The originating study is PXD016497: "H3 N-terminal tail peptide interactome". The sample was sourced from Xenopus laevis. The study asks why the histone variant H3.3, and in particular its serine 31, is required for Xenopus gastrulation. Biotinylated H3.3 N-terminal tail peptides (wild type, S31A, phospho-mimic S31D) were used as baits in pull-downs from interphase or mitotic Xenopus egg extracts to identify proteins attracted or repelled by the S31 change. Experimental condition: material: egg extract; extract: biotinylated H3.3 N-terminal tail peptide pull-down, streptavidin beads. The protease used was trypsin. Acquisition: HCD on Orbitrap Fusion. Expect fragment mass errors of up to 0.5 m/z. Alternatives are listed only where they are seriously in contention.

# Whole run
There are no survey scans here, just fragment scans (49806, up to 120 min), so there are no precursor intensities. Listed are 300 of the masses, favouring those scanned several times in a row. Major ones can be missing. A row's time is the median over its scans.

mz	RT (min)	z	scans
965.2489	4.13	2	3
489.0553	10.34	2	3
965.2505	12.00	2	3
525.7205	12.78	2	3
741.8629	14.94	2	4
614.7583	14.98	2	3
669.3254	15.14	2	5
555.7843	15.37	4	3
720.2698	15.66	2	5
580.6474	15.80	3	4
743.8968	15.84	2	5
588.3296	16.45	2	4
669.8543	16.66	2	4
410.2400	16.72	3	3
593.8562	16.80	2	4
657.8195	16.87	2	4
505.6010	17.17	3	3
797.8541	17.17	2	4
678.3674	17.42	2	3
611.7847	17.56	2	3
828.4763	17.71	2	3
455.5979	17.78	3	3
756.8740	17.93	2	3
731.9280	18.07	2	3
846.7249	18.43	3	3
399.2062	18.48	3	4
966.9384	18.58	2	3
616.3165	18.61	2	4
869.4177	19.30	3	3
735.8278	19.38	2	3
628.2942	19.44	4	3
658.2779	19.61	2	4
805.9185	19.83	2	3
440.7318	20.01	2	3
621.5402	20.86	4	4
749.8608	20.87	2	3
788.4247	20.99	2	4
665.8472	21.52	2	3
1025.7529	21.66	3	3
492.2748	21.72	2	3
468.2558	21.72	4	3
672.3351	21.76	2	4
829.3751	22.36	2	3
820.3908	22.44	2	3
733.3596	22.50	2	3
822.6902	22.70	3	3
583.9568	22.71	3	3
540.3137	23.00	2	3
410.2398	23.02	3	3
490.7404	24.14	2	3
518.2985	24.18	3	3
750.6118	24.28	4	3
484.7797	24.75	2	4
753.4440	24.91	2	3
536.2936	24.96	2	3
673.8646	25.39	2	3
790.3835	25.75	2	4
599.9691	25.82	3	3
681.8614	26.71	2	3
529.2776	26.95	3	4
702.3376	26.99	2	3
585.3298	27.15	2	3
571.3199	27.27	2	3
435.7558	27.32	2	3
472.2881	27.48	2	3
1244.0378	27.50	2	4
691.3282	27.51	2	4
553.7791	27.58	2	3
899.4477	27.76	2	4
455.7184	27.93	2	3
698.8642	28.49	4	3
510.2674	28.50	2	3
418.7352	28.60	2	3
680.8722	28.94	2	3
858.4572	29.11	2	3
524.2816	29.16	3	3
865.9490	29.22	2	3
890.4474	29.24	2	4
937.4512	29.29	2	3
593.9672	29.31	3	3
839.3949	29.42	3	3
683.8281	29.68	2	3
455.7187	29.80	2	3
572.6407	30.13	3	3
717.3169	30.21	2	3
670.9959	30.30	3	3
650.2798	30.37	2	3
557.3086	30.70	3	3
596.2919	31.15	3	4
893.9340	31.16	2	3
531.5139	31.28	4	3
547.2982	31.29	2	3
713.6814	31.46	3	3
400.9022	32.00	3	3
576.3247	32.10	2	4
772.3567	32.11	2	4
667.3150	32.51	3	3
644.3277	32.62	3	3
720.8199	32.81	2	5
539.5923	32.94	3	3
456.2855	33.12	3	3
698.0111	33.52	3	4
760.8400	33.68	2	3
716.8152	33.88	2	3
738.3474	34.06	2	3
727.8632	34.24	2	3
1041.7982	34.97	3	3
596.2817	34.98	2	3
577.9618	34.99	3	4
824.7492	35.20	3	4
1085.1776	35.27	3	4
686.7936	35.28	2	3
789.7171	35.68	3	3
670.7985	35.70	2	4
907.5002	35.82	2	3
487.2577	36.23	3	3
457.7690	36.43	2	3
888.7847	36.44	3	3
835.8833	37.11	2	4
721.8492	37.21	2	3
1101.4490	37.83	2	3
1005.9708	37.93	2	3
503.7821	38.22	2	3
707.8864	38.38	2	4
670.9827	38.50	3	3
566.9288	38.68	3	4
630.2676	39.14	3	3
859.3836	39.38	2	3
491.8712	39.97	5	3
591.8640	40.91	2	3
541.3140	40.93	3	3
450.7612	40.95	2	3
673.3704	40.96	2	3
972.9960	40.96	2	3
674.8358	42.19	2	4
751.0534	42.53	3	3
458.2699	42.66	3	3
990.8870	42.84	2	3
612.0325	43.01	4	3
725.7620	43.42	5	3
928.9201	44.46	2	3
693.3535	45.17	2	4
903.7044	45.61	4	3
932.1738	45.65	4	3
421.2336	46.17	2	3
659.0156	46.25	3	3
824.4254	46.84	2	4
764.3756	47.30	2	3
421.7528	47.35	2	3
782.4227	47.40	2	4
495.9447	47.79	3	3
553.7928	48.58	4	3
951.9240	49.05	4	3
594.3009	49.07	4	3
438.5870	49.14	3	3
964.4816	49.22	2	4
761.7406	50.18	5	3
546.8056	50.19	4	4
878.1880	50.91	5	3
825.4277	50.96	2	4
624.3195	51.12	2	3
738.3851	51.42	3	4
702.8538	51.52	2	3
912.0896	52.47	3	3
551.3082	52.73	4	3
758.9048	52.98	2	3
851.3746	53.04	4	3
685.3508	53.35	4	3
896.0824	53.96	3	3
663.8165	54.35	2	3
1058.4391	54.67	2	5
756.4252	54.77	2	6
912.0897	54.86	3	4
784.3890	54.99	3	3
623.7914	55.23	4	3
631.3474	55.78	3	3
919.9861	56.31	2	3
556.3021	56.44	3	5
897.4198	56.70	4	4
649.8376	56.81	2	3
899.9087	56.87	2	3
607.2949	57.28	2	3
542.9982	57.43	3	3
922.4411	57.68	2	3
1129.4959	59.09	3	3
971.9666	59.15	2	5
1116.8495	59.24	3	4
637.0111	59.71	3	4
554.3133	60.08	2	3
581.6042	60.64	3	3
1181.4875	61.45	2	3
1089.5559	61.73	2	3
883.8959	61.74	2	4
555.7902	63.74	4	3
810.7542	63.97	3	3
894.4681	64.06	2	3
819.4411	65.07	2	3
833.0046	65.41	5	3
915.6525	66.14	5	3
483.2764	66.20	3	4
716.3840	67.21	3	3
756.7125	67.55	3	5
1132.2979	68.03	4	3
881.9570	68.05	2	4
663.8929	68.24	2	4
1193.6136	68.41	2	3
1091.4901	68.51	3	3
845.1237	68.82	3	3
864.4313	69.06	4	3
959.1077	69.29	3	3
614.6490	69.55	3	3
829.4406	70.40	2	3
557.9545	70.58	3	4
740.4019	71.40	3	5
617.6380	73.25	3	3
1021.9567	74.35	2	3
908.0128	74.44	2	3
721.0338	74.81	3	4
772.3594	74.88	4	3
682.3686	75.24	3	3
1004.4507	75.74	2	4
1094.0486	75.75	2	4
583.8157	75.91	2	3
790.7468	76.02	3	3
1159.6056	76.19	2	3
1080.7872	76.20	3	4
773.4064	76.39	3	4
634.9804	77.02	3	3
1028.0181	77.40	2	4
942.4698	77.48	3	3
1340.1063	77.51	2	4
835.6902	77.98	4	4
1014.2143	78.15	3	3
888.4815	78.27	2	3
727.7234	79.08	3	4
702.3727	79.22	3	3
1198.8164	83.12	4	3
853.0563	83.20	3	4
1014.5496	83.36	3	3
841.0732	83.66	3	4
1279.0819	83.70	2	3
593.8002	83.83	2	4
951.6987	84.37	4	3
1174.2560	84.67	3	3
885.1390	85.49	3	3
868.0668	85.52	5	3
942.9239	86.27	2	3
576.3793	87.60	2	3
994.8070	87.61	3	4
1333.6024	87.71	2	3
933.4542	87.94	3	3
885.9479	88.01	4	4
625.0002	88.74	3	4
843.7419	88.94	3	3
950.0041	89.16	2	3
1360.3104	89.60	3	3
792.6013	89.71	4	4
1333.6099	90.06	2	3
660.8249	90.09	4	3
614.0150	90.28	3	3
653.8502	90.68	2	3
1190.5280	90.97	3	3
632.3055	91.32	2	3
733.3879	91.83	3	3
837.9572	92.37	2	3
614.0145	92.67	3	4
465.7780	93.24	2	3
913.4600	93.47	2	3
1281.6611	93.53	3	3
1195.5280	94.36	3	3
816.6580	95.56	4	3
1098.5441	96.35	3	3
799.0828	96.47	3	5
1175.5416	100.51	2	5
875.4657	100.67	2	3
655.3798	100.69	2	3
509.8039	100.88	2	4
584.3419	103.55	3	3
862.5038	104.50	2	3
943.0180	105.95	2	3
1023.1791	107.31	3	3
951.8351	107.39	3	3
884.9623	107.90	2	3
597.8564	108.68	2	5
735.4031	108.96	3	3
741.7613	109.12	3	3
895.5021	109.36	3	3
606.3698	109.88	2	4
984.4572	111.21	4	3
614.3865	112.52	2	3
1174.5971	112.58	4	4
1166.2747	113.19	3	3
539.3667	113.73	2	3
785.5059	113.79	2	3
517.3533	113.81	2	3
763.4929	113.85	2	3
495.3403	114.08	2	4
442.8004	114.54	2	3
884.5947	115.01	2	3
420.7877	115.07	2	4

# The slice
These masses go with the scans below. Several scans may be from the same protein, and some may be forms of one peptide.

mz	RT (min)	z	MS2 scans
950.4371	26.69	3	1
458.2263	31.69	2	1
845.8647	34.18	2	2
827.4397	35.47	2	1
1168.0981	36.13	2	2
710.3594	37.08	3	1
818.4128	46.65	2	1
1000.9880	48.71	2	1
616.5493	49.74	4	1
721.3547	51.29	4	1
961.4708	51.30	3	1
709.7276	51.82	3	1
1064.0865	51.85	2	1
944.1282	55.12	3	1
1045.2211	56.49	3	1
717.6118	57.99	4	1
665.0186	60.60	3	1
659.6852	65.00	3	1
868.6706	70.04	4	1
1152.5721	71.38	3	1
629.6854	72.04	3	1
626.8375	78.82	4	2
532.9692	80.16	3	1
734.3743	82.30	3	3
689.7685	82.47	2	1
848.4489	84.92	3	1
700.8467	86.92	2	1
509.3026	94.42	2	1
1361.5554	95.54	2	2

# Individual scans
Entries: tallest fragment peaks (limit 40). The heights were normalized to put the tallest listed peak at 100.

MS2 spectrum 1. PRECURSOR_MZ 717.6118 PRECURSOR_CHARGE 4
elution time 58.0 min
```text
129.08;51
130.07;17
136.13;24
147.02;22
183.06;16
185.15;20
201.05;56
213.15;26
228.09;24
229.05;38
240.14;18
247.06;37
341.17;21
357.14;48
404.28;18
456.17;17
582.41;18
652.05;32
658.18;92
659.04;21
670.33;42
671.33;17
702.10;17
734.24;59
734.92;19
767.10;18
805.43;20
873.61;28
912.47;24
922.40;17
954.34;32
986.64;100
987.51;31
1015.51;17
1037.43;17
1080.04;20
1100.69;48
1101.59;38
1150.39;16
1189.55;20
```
Likeliest peptide: VEQVLVPMPEHSELEIDDHPVAQQK (secure, 99%)
Protein: Uncharacterized protein LOC735156 isoform X1 (dlgap5.L, A0A8J1LF02)
Peaks accounted for:
- 129.08: y1-H2O
- 147.02: y1
- 201.05: a2
- 229.05: b2
- 357.14: b3
- 404.28: y7 2+
- 456.17: b4
- 658.18: y17 3+
- 670.33: y6
- 671.33: y6 iso1
- 734.24: y19 3+
- 767.10: y20 3+
- 873.61: y15 2+
- 922.40: y8
- 986.64: y17 2+
- 1037.43: y9
- 1100.69: y19 2+
- 1150.39: y10 or y20 2+

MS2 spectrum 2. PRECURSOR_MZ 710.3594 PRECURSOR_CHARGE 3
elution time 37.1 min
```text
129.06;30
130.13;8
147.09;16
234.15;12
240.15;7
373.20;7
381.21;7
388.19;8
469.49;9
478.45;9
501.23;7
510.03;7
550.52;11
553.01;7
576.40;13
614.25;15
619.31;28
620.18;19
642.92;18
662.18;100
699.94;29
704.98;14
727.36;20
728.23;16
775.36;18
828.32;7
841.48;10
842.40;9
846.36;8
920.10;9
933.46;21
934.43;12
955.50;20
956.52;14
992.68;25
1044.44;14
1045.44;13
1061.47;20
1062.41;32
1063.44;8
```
Likeliest peptide: KQEDLLNNIQSAHQEFSK (secure, 99%)
Protein: Programmed cell death 6-interacting protein (pdcd6ip, Q9W6C5)
Peaks accounted for:
- 129.06: y1-H2O or b2 2+
- 147.09: y1
- 234.15: y2
- 240.15: b2-NH3
- 381.21: y3
- 388.19: y6 2+
- 478.45: b8 2+
- 501.23: b4
- 614.25: b5
- 727.36: b6
- 775.36: y6
- 828.32: y7-H2O
- 841.48: b7
- 846.36: y7
- 933.46: y8
- 934.43: y8 iso1
- 955.50: b8
- 956.52: b8 iso1
- 1044.44: y9-NH3
- 1061.47: y9

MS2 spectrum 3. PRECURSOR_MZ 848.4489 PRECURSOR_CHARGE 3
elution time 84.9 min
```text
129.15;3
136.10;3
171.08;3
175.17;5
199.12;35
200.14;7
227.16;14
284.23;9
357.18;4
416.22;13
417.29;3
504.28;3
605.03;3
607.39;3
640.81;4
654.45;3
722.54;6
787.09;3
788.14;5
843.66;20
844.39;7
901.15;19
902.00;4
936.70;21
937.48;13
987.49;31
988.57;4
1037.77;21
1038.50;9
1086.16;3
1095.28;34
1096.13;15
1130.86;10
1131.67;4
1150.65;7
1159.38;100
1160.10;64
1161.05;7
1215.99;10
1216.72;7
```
Likeliest peptide: ILGADTTADLEETGRVLSIGDGIAR (secure, 99%)
Protein: ATP synthase F(1) complex subunit alpha, mitochondrial (atp5f1a, P08428)
Peaks accounted for:
- 175.17: y1
- 199.12: a2
- 227.16: b2
- 284.23: b3
- 416.22: y4
- 417.29: y4 iso1
- 607.39: y12 2+
- 654.45: b7-H2O
- 722.54: y14 2+
- 787.09: y15 2+
- 843.66: y16 2+
- 901.15: y17 2+
- 936.70: y18 2+
- 987.49: y19 2+
- 1037.77: y20 2+
- 1086.16: y21-H2O 2+
- 1095.28: y21 2+
- 1130.86: y22 2+
- 1159.38: y23 2+
- 1215.99: y24 2+

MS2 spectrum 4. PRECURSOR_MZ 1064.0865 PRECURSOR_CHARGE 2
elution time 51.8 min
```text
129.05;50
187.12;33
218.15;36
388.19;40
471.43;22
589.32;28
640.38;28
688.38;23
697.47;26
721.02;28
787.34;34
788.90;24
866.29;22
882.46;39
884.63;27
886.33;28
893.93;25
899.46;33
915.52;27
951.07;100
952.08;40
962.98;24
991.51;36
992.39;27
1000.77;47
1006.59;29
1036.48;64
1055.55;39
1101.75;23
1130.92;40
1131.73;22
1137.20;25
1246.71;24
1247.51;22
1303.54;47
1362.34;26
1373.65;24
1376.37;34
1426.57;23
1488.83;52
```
Likeliest peptide: KVIGELGGKDLDDVVNSGLAK (secure, 99%)
Protein: Large ribosomal subunit protein P2 (rplp2l.S, A4FVF5)
Peaks accounted for:
- 129.05: y1-H2O
- 218.15: y2
- 388.19: y4
- 589.32: y6
- 640.38: b6
- 688.38: y7
- 697.47: b7
- 787.34: y8
- 882.46: b9
- 893.93: y18 2+
- 899.46: b18 2+
- 991.51: b20 2+ or y20-H2O 2+
- 1055.55: precursor-H2O 2+
- 1373.65: y13

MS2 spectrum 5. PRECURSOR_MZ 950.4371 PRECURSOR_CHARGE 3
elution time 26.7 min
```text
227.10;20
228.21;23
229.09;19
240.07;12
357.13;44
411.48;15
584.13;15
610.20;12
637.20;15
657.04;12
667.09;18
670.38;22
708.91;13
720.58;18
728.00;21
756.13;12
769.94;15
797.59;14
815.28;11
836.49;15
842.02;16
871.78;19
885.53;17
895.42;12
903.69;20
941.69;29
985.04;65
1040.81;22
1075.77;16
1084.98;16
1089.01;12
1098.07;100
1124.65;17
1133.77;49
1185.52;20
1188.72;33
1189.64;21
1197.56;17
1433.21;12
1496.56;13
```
Likeliest peptide: VEQVQAPEPESSEQEMEDHPVAQQK (probable, 90%)
Protein: Uncharacterized protein LOC735156 isoform X1 (dlgap5.L, A0A8J1LF02)
Peaks accounted for:
- 357.13: b3
- 584.13: b5
- 637.20: b6-H2O
- 657.04: y17 3+
- 670.38: y6
- 720.58: y12 2+
- 756.13: y20 3+
- 769.94: b14 2+
- 871.78: y15 2+
- 985.04: y17 2+
- 1089.01: y19-H2O 2+
- 1098.07: y19 2+
- 1124.65: y20-H2O 2+
- 1133.77: y20 2+
- 1188.72: b21 2+
- 1197.56: y21 2+

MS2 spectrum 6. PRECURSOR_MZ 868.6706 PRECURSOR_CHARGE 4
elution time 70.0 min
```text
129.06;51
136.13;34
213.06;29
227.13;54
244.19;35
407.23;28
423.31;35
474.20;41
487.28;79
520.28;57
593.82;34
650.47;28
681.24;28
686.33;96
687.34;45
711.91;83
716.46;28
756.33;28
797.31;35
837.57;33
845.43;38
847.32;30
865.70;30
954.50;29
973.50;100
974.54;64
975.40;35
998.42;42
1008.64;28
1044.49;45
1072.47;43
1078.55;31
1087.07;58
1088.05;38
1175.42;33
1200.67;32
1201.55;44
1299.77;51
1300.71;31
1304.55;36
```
Likeliest peptide: VAHVLPVEQVQVPEPESSELEMDDQPDAQQK (probable, 90%)
Protein: Uncharacterized protein LOC735156 isoform X1 (dlgap5.L, A0A8J1LF02)
Peaks accounted for:
- 129.06: y1-H2O
- 407.23: b4
- 423.31: b8 2+
- 474.20: y4
- 487.28: b9 2+
- 520.28: b5
- 650.47: b12 2+
- 686.33: y6
- 687.34: y6 iso1
- 716.46: b7
- 845.43: b8
- 954.50: b18-H2O 2+
- 973.50: b9
- 974.54: b9 iso1
- 1044.49: y9
- 1072.47: b10
- 1087.07: y19 2+
- 1175.42: y10
- 1200.67: b11 or y21 2+
- 1299.77: b12
- 1300.71: b12 iso1
- 1304.55: y11

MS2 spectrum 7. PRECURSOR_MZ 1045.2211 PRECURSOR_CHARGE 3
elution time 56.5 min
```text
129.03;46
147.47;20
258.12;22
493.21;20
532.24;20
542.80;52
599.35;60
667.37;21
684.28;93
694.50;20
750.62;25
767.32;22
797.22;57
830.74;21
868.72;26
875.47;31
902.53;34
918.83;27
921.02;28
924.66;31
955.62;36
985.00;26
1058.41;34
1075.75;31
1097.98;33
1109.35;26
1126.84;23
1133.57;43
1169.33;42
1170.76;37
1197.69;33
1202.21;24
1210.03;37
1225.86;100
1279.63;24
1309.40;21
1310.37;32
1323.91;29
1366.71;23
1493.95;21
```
Likeliest peptide: YQSHREAIVILCKPEAELNAAIPSANPAK (probable, 90%)
Protein: Programmed cell death 6-interacting protein (pdcd6ip, Q9W6C5)
Peaks accounted for:
- 129.03: y1-H2O
- 493.21: b8 2+
- 542.80: b9 2+
- 599.35: b10 2+
- 684.28: y7
- 694.50: b18 3+
- 797.22: y8
- 875.47: b15-H2O 2+
- 902.53: b25 3+
- 985.00: b17 2+ or y28-H2O 3+
- 1097.98: b19 2+
- 1133.57: b20 2+
- 1169.33: b21 2+
- 1197.69: b10
- 1225.86: b22 2+
- 1309.40: y25 2+ or b24-NH3 2+
- 1366.71: y14
- 1493.95: b28 2+

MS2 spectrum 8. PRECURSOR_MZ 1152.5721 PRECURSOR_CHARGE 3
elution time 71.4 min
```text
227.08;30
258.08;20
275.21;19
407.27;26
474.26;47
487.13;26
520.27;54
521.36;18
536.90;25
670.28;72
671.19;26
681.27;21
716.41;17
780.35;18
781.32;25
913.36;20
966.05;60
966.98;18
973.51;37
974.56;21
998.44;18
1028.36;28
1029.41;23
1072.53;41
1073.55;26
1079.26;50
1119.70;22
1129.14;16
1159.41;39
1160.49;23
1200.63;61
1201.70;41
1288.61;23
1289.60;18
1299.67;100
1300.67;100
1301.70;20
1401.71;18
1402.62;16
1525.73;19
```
Likeliest peptide: VAHVLPVEQVQVPEPESSELEMDDQPVAQQK (secure, 99%)
Protein: Uncharacterized protein LOC735156 isoform X1 (dlgap5.L, A0A8J1LF02)
Peaks accounted for:
- 258.08: y2-NH3
- 275.21: y2
- 407.27: b4
- 474.26: y4
- 487.13: b9 2+
- 520.27: b5
- 521.36: b5 iso1
- 536.90: b10 2+
- 670.28: y6
- 671.19: y6 iso1
- 716.41: b7
- 780.35: y7-H2O
- 781.32: y7-NH3
- 913.36: y8
- 966.05: y17 2+
- 973.51: b9
- 974.56: b9 iso1
- 1028.36: y9
- 1029.41: y9 iso1
- 1072.53: b10
- 1073.55: b10 iso1
- 1079.26: y19 2+
- 1119.70: y30 3+ or y20-H2O 2+
- 1159.41: y10
- 1160.49: y10 iso1
- 1200.63: b11
- 1201.70: b11 iso1
- 1288.61: y11
- 1289.60: y11 iso1
- 1299.67: b12
- 1300.67: b12 iso1
- 1401.71: y12
- 1402.62: y12 iso1
- 1525.73: b14 or y27 2+

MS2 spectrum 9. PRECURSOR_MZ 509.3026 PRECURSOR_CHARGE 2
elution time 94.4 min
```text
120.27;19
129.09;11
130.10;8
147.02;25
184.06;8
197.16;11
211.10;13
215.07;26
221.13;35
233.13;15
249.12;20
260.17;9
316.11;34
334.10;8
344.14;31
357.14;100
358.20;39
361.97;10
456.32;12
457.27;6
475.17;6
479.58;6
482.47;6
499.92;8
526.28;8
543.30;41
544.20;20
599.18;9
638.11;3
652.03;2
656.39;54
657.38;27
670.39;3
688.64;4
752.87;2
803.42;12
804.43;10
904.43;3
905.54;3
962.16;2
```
Likeliest peptide: [Acetyl]-ATFISVPLK (secure, 99%)
Protein: Programmed cell death 6-interacting protein (pdcd6ip, Q9W6C5)
Peaks accounted for:
- 129.09: y1-H2O
- 147.02: y1
- 197.16: b2-H2O
- 215.07: b2
- 260.17: y2
- 334.10: a3
- 344.14: b3-H2O
- 357.14: y3
- 456.32: y4
- 475.17: b4
- 526.28: y5-NH3
- 543.30: y5
- 656.39: y6
- 657.38: y6 iso1
- 803.42: y7
- 904.43: y8

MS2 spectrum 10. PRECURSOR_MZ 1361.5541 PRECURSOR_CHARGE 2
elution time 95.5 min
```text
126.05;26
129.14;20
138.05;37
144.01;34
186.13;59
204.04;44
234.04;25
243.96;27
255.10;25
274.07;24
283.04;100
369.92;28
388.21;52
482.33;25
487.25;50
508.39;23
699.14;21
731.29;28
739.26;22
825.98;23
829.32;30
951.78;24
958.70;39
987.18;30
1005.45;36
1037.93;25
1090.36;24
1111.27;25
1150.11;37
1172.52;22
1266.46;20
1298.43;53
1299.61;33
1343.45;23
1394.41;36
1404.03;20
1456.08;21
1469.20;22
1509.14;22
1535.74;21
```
Likeliest peptide: no confident match

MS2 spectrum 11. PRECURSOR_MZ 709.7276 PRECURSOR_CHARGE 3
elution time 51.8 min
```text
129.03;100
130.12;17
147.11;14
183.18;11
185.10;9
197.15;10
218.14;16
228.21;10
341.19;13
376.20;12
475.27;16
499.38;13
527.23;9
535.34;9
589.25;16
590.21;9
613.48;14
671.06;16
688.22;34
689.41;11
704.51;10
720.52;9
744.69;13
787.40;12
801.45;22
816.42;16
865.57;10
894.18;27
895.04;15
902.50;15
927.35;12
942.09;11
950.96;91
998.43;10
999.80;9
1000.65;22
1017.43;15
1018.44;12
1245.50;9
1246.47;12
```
The same neutral mass as scan 4, in a different charge state and at about the same time. Recurring here: that scan's y2, y6, y7, y8 and y18 2+.
Likeliest peptide: KVIGELGGKDLDDVVNSGLAK (secure, 99%)
Protein: Large ribosomal subunit protein P2 (rplp2l.S, A4FVF5)
Peaks accounted for:
- 129.03: y1-H2O
- 147.11: y1
- 218.14: y2
- 228.21: b2
- 341.19: b3
- 475.27: y5
- 499.38: b10 2+
- 527.23: b5
- 589.25: y6
- 613.48: b12 2+
- 671.06: b13 2+
- 688.22: y7
- 689.41: y7 iso1
- 720.52: b14 2+
- 744.69: y15 2+
- 787.40: y8
- 865.57: y17 2+
- 894.18: y18 2+
- 902.50: y9
- 950.96: y19 2+
- 999.80: y20 2+
- 1017.43: y10
- 1018.44: y10 iso1
- 1245.50: y12

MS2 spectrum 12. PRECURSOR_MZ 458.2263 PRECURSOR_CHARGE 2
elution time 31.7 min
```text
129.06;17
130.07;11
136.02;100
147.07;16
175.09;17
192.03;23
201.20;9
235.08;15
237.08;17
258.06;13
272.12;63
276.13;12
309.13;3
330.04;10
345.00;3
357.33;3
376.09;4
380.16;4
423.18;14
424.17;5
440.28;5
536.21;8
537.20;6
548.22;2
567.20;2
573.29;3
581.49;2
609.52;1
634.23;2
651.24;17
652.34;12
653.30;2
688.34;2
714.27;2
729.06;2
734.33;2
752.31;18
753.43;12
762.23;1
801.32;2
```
Likeliest peptide: YTDLFEK (secure, 98%)
Protein: Programmed cell death 6-interacting protein (pdcd6ip, Q9W6C5)
Peaks accounted for:
- 129.06: y1-H2O
- 147.07: y1
- 237.08: a2
- 258.06: y2-H2O
- 276.13: y2
- 380.16: b3
- 423.18: y3
- 424.17: y3 iso1
- 536.21: y4
- 634.23: y5-NH3
- 651.24: y5
- 734.33: y6-H2O
- 752.31: y6

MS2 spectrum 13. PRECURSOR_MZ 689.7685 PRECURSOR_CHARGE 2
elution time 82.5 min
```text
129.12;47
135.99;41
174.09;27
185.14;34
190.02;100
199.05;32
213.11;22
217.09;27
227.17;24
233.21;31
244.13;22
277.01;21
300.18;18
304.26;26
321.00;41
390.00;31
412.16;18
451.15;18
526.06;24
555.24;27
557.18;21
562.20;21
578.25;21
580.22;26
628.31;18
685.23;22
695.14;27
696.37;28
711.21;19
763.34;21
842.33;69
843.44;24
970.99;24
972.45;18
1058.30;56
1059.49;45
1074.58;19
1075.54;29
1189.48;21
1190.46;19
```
Likeliest peptide: [Acetyl]-M[Oxidation]MSEFDEFER (probable, 90%); else [Acetyl]-MM[Oxidation]SEFDEFER (outside chance, 10%)
The fragments leave the site open.
Protein: Splicing factor U2AF subunit (u2af2.S, A0A1L8FGS2)
Peaks accounted for (first sequence):
- 190.02: b1
- 304.26: y2
- 321.00: b2
- 390.00: b3-H2O
- 451.15: y3
- 562.20: y4-H2O
- 580.22: y4
- 695.14: y5
- 842.33: y6
- 843.44: y6 iso1
- 1058.30: y8
- 1059.49: y8 iso1
- 1075.54: b8
- 1189.48: y9
- 1190.46: y9 iso1

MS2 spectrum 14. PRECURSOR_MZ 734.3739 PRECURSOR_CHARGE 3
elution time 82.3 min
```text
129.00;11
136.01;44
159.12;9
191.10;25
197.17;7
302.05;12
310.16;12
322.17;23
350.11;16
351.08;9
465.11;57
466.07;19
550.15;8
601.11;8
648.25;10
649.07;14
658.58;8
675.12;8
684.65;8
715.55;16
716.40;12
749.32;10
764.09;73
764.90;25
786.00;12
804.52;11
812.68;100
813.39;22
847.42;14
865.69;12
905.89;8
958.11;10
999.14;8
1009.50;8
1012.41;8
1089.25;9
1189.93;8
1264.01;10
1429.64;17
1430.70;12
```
Likeliest peptide: YWDIPPPGFEHITPLQYK (secure, 99%)
Protein: Splicing factor U2AF subunit (u2af2.S, A0A1L8FGS2)
Peaks accounted for:
- 129.00: y1-H2O
- 136.01: immonium Y
- 159.12: immonium W
- 310.16: y2
- 322.17: a2
- 350.11: b2
- 465.11: b3
- 466.07: b3 iso1
- 550.15: a4
- 648.25: y5
- 658.58: y11-NH3 2+
- 675.12: b5
- 715.55: y12 2+
- 749.32: y6
- 764.09: y13 2+
- 812.68: y14 2+
- 1429.64: y12
- 1430.70: y12 iso1

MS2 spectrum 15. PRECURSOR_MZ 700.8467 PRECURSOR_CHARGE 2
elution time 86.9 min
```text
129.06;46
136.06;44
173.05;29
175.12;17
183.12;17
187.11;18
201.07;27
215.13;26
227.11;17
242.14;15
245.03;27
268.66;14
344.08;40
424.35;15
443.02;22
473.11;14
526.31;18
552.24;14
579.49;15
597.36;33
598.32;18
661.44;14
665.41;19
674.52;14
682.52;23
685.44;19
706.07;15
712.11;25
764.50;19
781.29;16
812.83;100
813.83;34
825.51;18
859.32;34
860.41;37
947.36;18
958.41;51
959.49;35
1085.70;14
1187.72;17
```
Likeliest peptide: VDEVVFDAGFFR (secure, 99%)
Protein: Uncharacterized protein LOC735156 isoform X1 (dlgap5.L, A0A8J1LF02)
Peaks accounted for:
- 175.12: y1
- 187.11: a2
- 215.13: b2
- 344.08: b3
- 443.02: b4
- 526.31: y4
- 597.36: y5
- 712.11: y6
- 859.32: y7
- 958.41: y8
- 959.49: y8 iso1

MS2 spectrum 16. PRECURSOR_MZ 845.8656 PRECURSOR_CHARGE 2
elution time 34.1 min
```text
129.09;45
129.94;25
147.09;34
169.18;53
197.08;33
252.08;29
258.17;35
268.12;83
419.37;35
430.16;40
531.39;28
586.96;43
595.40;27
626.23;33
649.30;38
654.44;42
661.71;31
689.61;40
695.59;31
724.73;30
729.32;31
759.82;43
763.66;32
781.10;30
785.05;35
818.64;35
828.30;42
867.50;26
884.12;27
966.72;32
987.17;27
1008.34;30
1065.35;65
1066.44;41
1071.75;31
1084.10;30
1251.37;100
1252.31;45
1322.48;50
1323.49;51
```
Likeliest peptide: ATPVAWGDEDDDSAGGK (secure, 99%)
Protein: Ribonuclease (LOC443655, Q6GNJ4)
Peaks accounted for:
- 129.09: y1-H2O
- 147.09: y1
- 252.08: b3-H2O
- 419.37: y5
- 626.23: b6 or y12 2+
- 649.30: y7
- 661.71: y13 2+
- 759.82: y15 2+
- 1008.34: y10
- 1065.35: y11
- 1066.44: y11 iso1
- 1251.37: y12
- 1252.31: y12 iso1
- 1322.48: y13
- 1323.49: y13 iso1

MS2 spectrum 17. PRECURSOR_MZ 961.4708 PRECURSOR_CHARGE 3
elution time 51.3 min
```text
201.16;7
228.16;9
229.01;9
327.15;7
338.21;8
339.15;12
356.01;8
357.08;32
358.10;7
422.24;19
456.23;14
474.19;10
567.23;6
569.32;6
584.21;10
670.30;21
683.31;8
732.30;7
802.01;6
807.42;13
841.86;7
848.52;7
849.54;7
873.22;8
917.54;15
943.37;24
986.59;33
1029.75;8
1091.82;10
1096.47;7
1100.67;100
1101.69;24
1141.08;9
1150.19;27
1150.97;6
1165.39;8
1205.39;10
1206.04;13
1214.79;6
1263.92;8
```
Likeliest peptide: VEQVQVPMPEHSELEIDDHPVAQQK (secure, 99%)
Protein: Uncharacterized protein LOC735156 isoform X1 (dlgap5.L, A0A8J1LF02)
Peaks accounted for:
- 201.16: a2
- 339.15: b3-H2O
- 357.08: b3
- 358.10: b3 iso1
- 474.19: y4
- 567.23: b5-NH3
- 569.32: b10 2+
- 584.21: b5
- 670.30: y6
- 683.31: b6
- 807.42: y7
- 873.22: y15 2+
- 986.59: y17 2+
- 1100.67: y19 2+
- 1141.08: y20-H2O 2+
- 1150.19: y20 2+

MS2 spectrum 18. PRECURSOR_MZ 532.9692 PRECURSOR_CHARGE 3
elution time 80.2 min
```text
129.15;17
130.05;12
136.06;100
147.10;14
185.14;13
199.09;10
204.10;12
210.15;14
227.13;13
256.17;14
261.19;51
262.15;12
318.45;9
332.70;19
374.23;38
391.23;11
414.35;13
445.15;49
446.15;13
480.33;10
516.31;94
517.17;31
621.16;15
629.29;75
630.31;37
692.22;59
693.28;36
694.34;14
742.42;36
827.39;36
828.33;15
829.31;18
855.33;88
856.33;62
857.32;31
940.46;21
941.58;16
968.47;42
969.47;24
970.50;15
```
Likeliest peptide: MRYVAAYLLAALGGK (secure, 99%)
Protein: Large ribosomal subunit protein P2 (rplp2l.S, A4FVF5)
Peaks accounted for:
- 129.15: y1-H2O
- 136.06: immonium Y
- 147.10: y1
- 204.10: y2
- 261.19: y3
- 374.23: y4
- 445.15: y5
- 446.15: y5 iso1
- 516.31: y6
- 517.17: y6 iso1
- 621.16: b5
- 629.29: y7
- 630.31: y7 iso1
- 692.22: b6
- 742.42: y8
- 855.33: b7
- 856.33: b7 iso1
- 968.47: b8
- 969.47: b8 iso1

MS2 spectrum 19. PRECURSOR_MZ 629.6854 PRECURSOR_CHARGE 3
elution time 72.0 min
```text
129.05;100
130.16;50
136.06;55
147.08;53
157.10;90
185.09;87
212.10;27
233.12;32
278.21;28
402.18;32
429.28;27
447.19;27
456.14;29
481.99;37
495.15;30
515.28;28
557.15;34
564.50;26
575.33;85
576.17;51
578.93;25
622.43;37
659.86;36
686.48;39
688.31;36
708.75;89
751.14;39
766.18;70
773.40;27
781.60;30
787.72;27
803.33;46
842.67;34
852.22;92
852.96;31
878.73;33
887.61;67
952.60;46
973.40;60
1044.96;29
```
Likeliest peptide: IAATNPAFKGIDIPSLMK (secure, 99%)
Protein: Uncharacterized protein LOC108719050 isoform X1 (LOC108719050, A0A8J0VJH8)
Peaks accounted for:
- 129.05: y1-H2O
- 147.08: y1
- 157.10: a2
- 185.09: b2
- 278.21: y2
- 402.18: y7 2+
- 575.33: y5
- 688.31: y6
- 708.75: y13 2+
- 766.18: y14 2+
- 803.33: y7
- 852.22: y16 2+
- 887.61: y17 2+
- 973.40: y9

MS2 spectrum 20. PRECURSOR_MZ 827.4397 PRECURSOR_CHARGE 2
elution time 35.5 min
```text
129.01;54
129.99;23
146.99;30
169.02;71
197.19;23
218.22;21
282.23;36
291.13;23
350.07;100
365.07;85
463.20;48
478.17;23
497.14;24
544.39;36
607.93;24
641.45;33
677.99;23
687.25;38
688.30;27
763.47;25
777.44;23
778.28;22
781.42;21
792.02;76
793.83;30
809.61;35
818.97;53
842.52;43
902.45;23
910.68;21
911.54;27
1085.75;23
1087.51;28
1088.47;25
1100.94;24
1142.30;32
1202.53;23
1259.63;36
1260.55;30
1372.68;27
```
Likeliest peptide: APLLGDGPRPFNQSGK (secure, 99%)
Protein: pre-mRNA 3' end processing protein WDR33 (wdr33.L, A0A1L8GAN7)
Peaks accounted for:
- 129.01: y1-H2O
- 146.99: y1
- 169.02: b2
- 282.23: b3
- 291.13: y3
- 544.39: y10 2+
- 677.99: y13-H2O 2+
- 687.25: y13 2+
- 777.44: y7
- 792.02: y15 2+
- 1087.51: y10
- 1202.53: y11
- 1259.63: y12
- 1260.55: y12 iso1
- 1372.68: y13

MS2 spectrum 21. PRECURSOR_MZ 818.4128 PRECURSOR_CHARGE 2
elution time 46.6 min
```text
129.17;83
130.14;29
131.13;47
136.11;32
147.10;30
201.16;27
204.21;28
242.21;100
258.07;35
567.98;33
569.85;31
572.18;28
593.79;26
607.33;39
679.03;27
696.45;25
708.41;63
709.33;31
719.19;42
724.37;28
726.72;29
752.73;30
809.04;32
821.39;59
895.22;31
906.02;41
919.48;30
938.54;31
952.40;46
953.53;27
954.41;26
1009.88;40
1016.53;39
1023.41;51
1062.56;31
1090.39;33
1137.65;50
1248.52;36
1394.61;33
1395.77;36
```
Likeliest peptide: LQEQNAMLTAGFQGK (secure, 99%)
Protein: a variant or close relative of GB1/RHD3-type G domain-containing protein (Q6DCG7)
Peaks accounted for:
- 129.17: y1-H2O
- 147.10: y1
- 204.21: y2
- 242.21: b2
- 607.33: y6
- 708.41: y7
- 709.33: y7 iso1
- 809.04: precursor-H2O 2+
- 821.39: y8
- 952.40: y9
- 953.53: y9 iso1
- 1023.41: y10
- 1137.65: y11
- 1394.61: y13
- 1395.77: y13 iso1

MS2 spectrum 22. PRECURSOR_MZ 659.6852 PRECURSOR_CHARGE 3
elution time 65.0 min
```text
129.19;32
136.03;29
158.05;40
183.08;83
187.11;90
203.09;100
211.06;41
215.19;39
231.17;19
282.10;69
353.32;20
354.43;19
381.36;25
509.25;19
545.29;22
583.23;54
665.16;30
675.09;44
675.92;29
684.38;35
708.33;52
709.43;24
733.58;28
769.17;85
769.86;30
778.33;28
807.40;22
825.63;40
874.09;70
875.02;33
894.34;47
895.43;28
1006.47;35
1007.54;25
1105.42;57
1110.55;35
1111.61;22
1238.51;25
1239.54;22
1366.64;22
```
Likeliest peptide: MVPLAVQQCLSVYNQRK (secure, 99%)
Protein: Programmed cell death 6-interacting protein (pdcd6ip, Q9W6C5)
Peaks accounted for:
- 129.19: y1-H2O
- 136.03: immonium Y
- 203.09: a2
- 231.17: b2
- 545.29: y4
- 583.23: y15 3+
- 708.33: y5
- 709.43: y5 iso1
- 733.58: y12 2+
- 769.17: y13 2+
- 807.40: y6
- 825.63: y14 2+
- 874.09: y15 2+
- 894.34: y7
- 895.43: y7 iso1
- 1110.55: y9
- 1111.61: y9 iso1
- 1238.51: y10
- 1239.54: y10 iso1
- 1366.64: y11

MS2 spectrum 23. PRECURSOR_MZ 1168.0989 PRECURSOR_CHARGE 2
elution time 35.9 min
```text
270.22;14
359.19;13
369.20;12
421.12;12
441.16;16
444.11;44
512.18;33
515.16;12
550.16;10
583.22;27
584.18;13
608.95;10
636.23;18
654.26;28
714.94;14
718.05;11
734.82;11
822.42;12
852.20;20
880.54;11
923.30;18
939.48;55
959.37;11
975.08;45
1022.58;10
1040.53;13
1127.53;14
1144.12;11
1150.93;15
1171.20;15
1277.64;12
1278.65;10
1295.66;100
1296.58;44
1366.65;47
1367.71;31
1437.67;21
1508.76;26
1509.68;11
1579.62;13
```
Likeliest peptide: LSSVPSGGAAAAAPASTPAAGGAAPAEK (probable, 90%)
Protein: Large ribosomal subunit protein P2 (rplp2l.S, A4FVF5)
Peaks accounted for:
- 270.22: b3-H2O
- 359.19: a4
- 369.20: b4-H2O
- 444.11: y4
- 515.16: y5
- 880.54: b11-H2O
- 939.48: y11
- 975.08: y24 2+
- 1022.58: b13-H2O or y12-H2O
- 1040.53: y12 or b13
- 1127.53: y13
- 1277.64: b16-H2O or y15-H2O
- 1295.66: y15
- 1296.58: y15 iso1
- 1366.65: y16
- 1367.71: y16 iso1
- 1437.67: y17
- 1508.76: y18
- 1509.68: y18 iso1

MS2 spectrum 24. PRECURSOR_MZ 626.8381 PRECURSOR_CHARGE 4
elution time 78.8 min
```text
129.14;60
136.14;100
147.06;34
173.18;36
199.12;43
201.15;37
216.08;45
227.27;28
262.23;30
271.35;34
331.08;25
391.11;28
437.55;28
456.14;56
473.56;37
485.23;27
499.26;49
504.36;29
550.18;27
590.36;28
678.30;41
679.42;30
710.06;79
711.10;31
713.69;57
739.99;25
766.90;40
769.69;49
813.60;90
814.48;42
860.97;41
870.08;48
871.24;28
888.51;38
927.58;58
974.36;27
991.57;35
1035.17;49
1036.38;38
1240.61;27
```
Likeliest peptide: TNGYSGADISIIVRDALMQPVRK (secure, 99%)
Protein: vesicle-fusing ATPase (vps4b.L, Q6DJK7)
Peaks accounted for:
- 129.14: y1-H2O
- 136.14: immonium Y
- 147.06: y1
- 216.08: b2
- 262.23: b5 2+
- 499.26: y4
- 713.69: y12 2+
- 769.69: y13 2+
- 813.60: y14 2+
- 870.08: y15 2+
- 927.58: y16 2+
- 991.57: y18 2+
- 1035.17: y19 2+

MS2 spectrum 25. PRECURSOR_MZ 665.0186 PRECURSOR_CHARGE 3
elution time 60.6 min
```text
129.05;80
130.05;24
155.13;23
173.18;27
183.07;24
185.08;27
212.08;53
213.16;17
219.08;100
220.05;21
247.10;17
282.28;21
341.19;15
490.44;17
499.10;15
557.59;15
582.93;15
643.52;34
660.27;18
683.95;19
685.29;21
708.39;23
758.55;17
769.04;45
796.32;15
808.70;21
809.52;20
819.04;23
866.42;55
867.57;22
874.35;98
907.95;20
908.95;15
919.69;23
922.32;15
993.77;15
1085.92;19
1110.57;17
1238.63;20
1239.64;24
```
Relative to scan 22, this peptide measures about 16.00 Da heavier. The peaks in common include scan 22's y5, y9, y10, y13 2+ and y15 2+. Moved by the same mass: scan 22's b2 to 247.10.
Likeliest peptide: M[Oxidation]VPLAVQQCLSVYNQRK (probable, 90%)
Protein: Programmed cell death 6-interacting protein (pdcd6ip, Q9W6C5)
Peaks accounted for:
- 129.05: y1-H2O
- 219.08: a2
- 247.10: b2
- 643.52: b12 2+
- 683.95: y11 2+
- 708.39: y5
- 769.04: y13 2+
- 874.35: y15 2+
- 1110.57: y9
- 1238.63: y10

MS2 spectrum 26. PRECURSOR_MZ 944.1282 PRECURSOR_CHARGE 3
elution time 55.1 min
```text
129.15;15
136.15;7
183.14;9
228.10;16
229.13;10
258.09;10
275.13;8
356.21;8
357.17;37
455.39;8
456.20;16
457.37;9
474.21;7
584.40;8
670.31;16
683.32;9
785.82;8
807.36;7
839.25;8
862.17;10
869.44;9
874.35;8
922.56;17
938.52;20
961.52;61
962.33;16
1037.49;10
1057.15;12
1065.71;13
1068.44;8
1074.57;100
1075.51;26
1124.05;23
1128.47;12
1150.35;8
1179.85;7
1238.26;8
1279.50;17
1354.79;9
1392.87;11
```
Likeliest peptide: VEQVQVPEPESSELEIDDHPVAQQK (secure, 99%)
Protein: Uncharacterized protein LOC735156 isoform X1 (dlgap5.L, A0A8J1LF02)
Peaks accounted for:
- 258.09: y2-NH3
- 275.13: y2
- 357.17: b3
- 455.39: b8 2+
- 456.20: b4
- 474.21: y4
- 584.40: b5
- 670.31: y6
- 683.32: b6
- 807.36: y7
- 922.56: y8
- 961.52: y17 2+
- 1037.49: y9
- 1065.71: y19-H2O 2+
- 1074.57: y19 2+
- 1124.05: y20 2+
- 1279.50: y11

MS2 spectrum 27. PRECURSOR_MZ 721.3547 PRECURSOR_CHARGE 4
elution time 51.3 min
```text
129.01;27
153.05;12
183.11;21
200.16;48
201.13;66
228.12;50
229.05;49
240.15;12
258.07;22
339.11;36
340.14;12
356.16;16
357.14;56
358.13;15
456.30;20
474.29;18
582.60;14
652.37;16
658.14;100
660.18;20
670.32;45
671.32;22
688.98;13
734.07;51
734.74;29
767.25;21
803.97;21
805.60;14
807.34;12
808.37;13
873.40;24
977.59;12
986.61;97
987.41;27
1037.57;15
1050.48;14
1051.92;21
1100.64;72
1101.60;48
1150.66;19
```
The same neutral mass as scan 17, in a different charge state and at about the same time. Shared peaks include scan 17's b3, y4, y6, y7, y15 2+, y17 2+ and y19 2+.
Likeliest peptide: VEQVQVPMPEHSELEIDDHPVAQQK (secure, 99%)
Protein: Uncharacterized protein LOC735156 isoform X1 (dlgap5.L, A0A8J1LF02)
Peaks accounted for:
- 129.01: y1-H2O or y2-H2O 2+
- 201.13: a2
- 258.07: y2-NH3
- 339.11: b3-H2O
- 357.14: b3
- 358.13: b3 iso1
- 474.29: y4
- 582.60: y15 3+
- 652.37: y6-H2O
- 658.14: y17 3+
- 670.32: y6
- 671.32: y6 iso1
- 734.07: y19 3+
- 767.25: y20 3+
- 803.97: b21 3+ or y21-H2O 3+
- 807.34: y7
- 873.40: y15 2+
- 977.59: y17-H2O 2+
- 986.61: y17 2+
- 1037.57: y9
- 1051.92: y18 2+
- 1100.64: y19 2+

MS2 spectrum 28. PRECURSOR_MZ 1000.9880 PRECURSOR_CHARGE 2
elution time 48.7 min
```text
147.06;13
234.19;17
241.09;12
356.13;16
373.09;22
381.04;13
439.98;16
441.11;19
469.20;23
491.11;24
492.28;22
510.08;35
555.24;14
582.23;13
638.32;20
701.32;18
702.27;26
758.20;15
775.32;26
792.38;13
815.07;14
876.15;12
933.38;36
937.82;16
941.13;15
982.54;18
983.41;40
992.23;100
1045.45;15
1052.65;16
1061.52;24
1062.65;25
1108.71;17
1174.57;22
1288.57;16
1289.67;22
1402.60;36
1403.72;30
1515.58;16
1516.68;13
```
Against scan 2, the neutral mass is about 128.09 Da lighter. The peaks in common include scan 2's y1, y2, y3, y6, y8 and y9. Moved by the same mass: that scan's b4 to 373.09 (b3 here).
Likeliest peptide: QEDLLNNIQSAHQEFSK (secure, 99%)
Protein: Programmed cell death 6-interacting protein (pdcd6ip, Q9W6C5)
Peaks accounted for:
- 147.06: y1
- 234.19: y2
- 241.09: b2-NH3
- 356.13: b3-NH3
- 373.09: b3
- 381.04: y3
- 469.20: b4-NH3
- 510.08: y4
- 582.23: b5-NH3
- 638.32: y5
- 702.27: y12 2+
- 758.20: y6-NH3 or y13 2+
- 775.32: y6
- 815.07: y14 2+
- 933.38: y8
- 992.23: precursor-H2O 2+
- 1061.52: y9
- 1174.57: y10
- 1288.57: y11
- 1402.60: y12
- 1403.72: y12 iso1
- 1515.58: y13
- 1516.68: y13 iso1

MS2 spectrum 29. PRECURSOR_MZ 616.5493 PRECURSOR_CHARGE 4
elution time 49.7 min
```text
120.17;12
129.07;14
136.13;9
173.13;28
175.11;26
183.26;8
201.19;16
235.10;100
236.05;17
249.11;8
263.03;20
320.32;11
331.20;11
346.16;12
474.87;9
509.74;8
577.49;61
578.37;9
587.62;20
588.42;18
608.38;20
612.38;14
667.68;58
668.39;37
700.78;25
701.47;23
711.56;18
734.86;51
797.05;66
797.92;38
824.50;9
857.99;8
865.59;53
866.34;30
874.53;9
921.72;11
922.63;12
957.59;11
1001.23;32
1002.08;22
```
Likeliest peptide: DFTVSALHGDMDQKERDVIMR (probable, 90%)
Protein: RNA helicase (eif4a1.L, Q6NU02)
Peaks accounted for:
- 120.17: immonium F
- 175.11: y1
- 235.10: a2
- 263.03: b2
- 346.16: b3-H2O
- 577.49: y14 3+
- 587.62: b11 2+ or y9 2+
- 612.38: precursor-H2O 4+
- 667.68: y17 3+
- 797.05: y13 2+
- 865.59: y14 2+
- 957.59: y16 2+
- 1001.23: y17 2+

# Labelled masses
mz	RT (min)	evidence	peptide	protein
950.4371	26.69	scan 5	VEQVQAPEPESSEQEMEDHPVAQQK	dlgap5.L
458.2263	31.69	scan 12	YTDLFEK	pdcd6ip
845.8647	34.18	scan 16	ATPVAWGDEDDDSAGGK	Ribonuclease (Q6GNJ4)
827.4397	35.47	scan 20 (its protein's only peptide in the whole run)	APLLGDGPRPFNQSGK	wdr33.L (rests on one peptide)
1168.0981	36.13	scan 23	LSSVPSGGAAAAAPASTPAAGGAAPAEK	rplp2l.S
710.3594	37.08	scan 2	KQEDLLNNIQSAHQEFSK	pdcd6ip
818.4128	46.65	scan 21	LQEQNAMLTAGFQGK	a variant or close relative of GB1/RHD3-type G domain-containing protein (Q6DCG7)
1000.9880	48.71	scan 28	QEDLLNNIQSAHQEFSK	pdcd6ip
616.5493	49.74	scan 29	DFTVSALHGDMDQKERDVIMR	eif4a1.L
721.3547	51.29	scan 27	VEQVQVPMPEHSELEIDDHPVAQQK	dlgap5.L
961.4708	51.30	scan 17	VEQVQVPMPEHSELEIDDHPVAQQK	dlgap5.L
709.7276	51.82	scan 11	KVIGELGGKDLDDVVNSGLAK	rplp2l.S
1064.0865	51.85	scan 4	KVIGELGGKDLDDVVNSGLAK	rplp2l.S
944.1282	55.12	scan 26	VEQVQVPEPESSELEIDDHPVAQQK	dlgap5.L
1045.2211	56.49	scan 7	YQSHREAIVILCKPEAELNAAIPSANPAK	pdcd6ip
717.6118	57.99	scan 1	VEQVLVPMPEHSELEIDDHPVAQQK	dlgap5.L
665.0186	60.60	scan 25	M[Oxidation]VPLAVQQCLSVYNQRK	pdcd6ip
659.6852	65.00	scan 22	MVPLAVQQCLSVYNQRK	pdcd6ip
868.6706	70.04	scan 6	VAHVLPVEQVQVPEPESSELEMDDQPDAQQK	dlgap5.L
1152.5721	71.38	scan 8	VAHVLPVEQVQVPEPESSELEMDDQPVAQQK	dlgap5.L
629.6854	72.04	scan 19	IAATNPAFKGIDIPSLMK	Uncharacterized protein LOC108719050 isoform X1 (A0A8J0VJH8)
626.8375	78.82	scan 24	TNGYSGADISIIVRDALMQPVRK	vps4b.L
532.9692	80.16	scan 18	MRYVAAYLLAALGGK	rplp2l.S
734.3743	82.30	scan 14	YWDIPPPGFEHITPLQYK	u2af2.S
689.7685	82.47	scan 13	[Acetyl]-M[Oxidation]MSEFDEFER (site uncertain)	u2af2.S
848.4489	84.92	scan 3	ILGADTTADLEETGRVLSIGDGIAR	atp5f1a
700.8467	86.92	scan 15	VDEVVFDAGFFR	dlgap5.L
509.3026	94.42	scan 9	[Acetyl]-ATFISVPLK	pdcd6ip
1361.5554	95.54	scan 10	unknown	-

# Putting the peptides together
- Scans 1, 5, 6, 8, 15, 17, 26 and 27: 7 peptides of Uncharacterized protein LOC735156 isoform X1 (dlgap5.L, A0A8J1LF02). These scans cover residues 440-464, 552-576, 602-626, 677-707, 801-831, 1109-1133 and 1359-1370 of its 1599 residues.
- Scans 2, 7, 9, 12, 22, 25 and 28: 6 peptides of Programmed cell death 6-interacting protein (pdcd6ip, Q9W6C5). These scans cover residues 2-10, 350-373, 512-540 and 620-637 of its 867 residues.
- Scans 4, 11, 18 and 23: 3 peptides of Large ribosomal subunit protein P2 (rplp2l.S, A4FVF5). These scans cover residues 1-15 and 41-89 of its 111 residues.
- Scans 13 and 14: 2 peptides of Splicing factor U2AF subunit (u2af2.S, A0A1L8FGS2). These scans cover residues 1-10 and 77-94 of its 466 residues.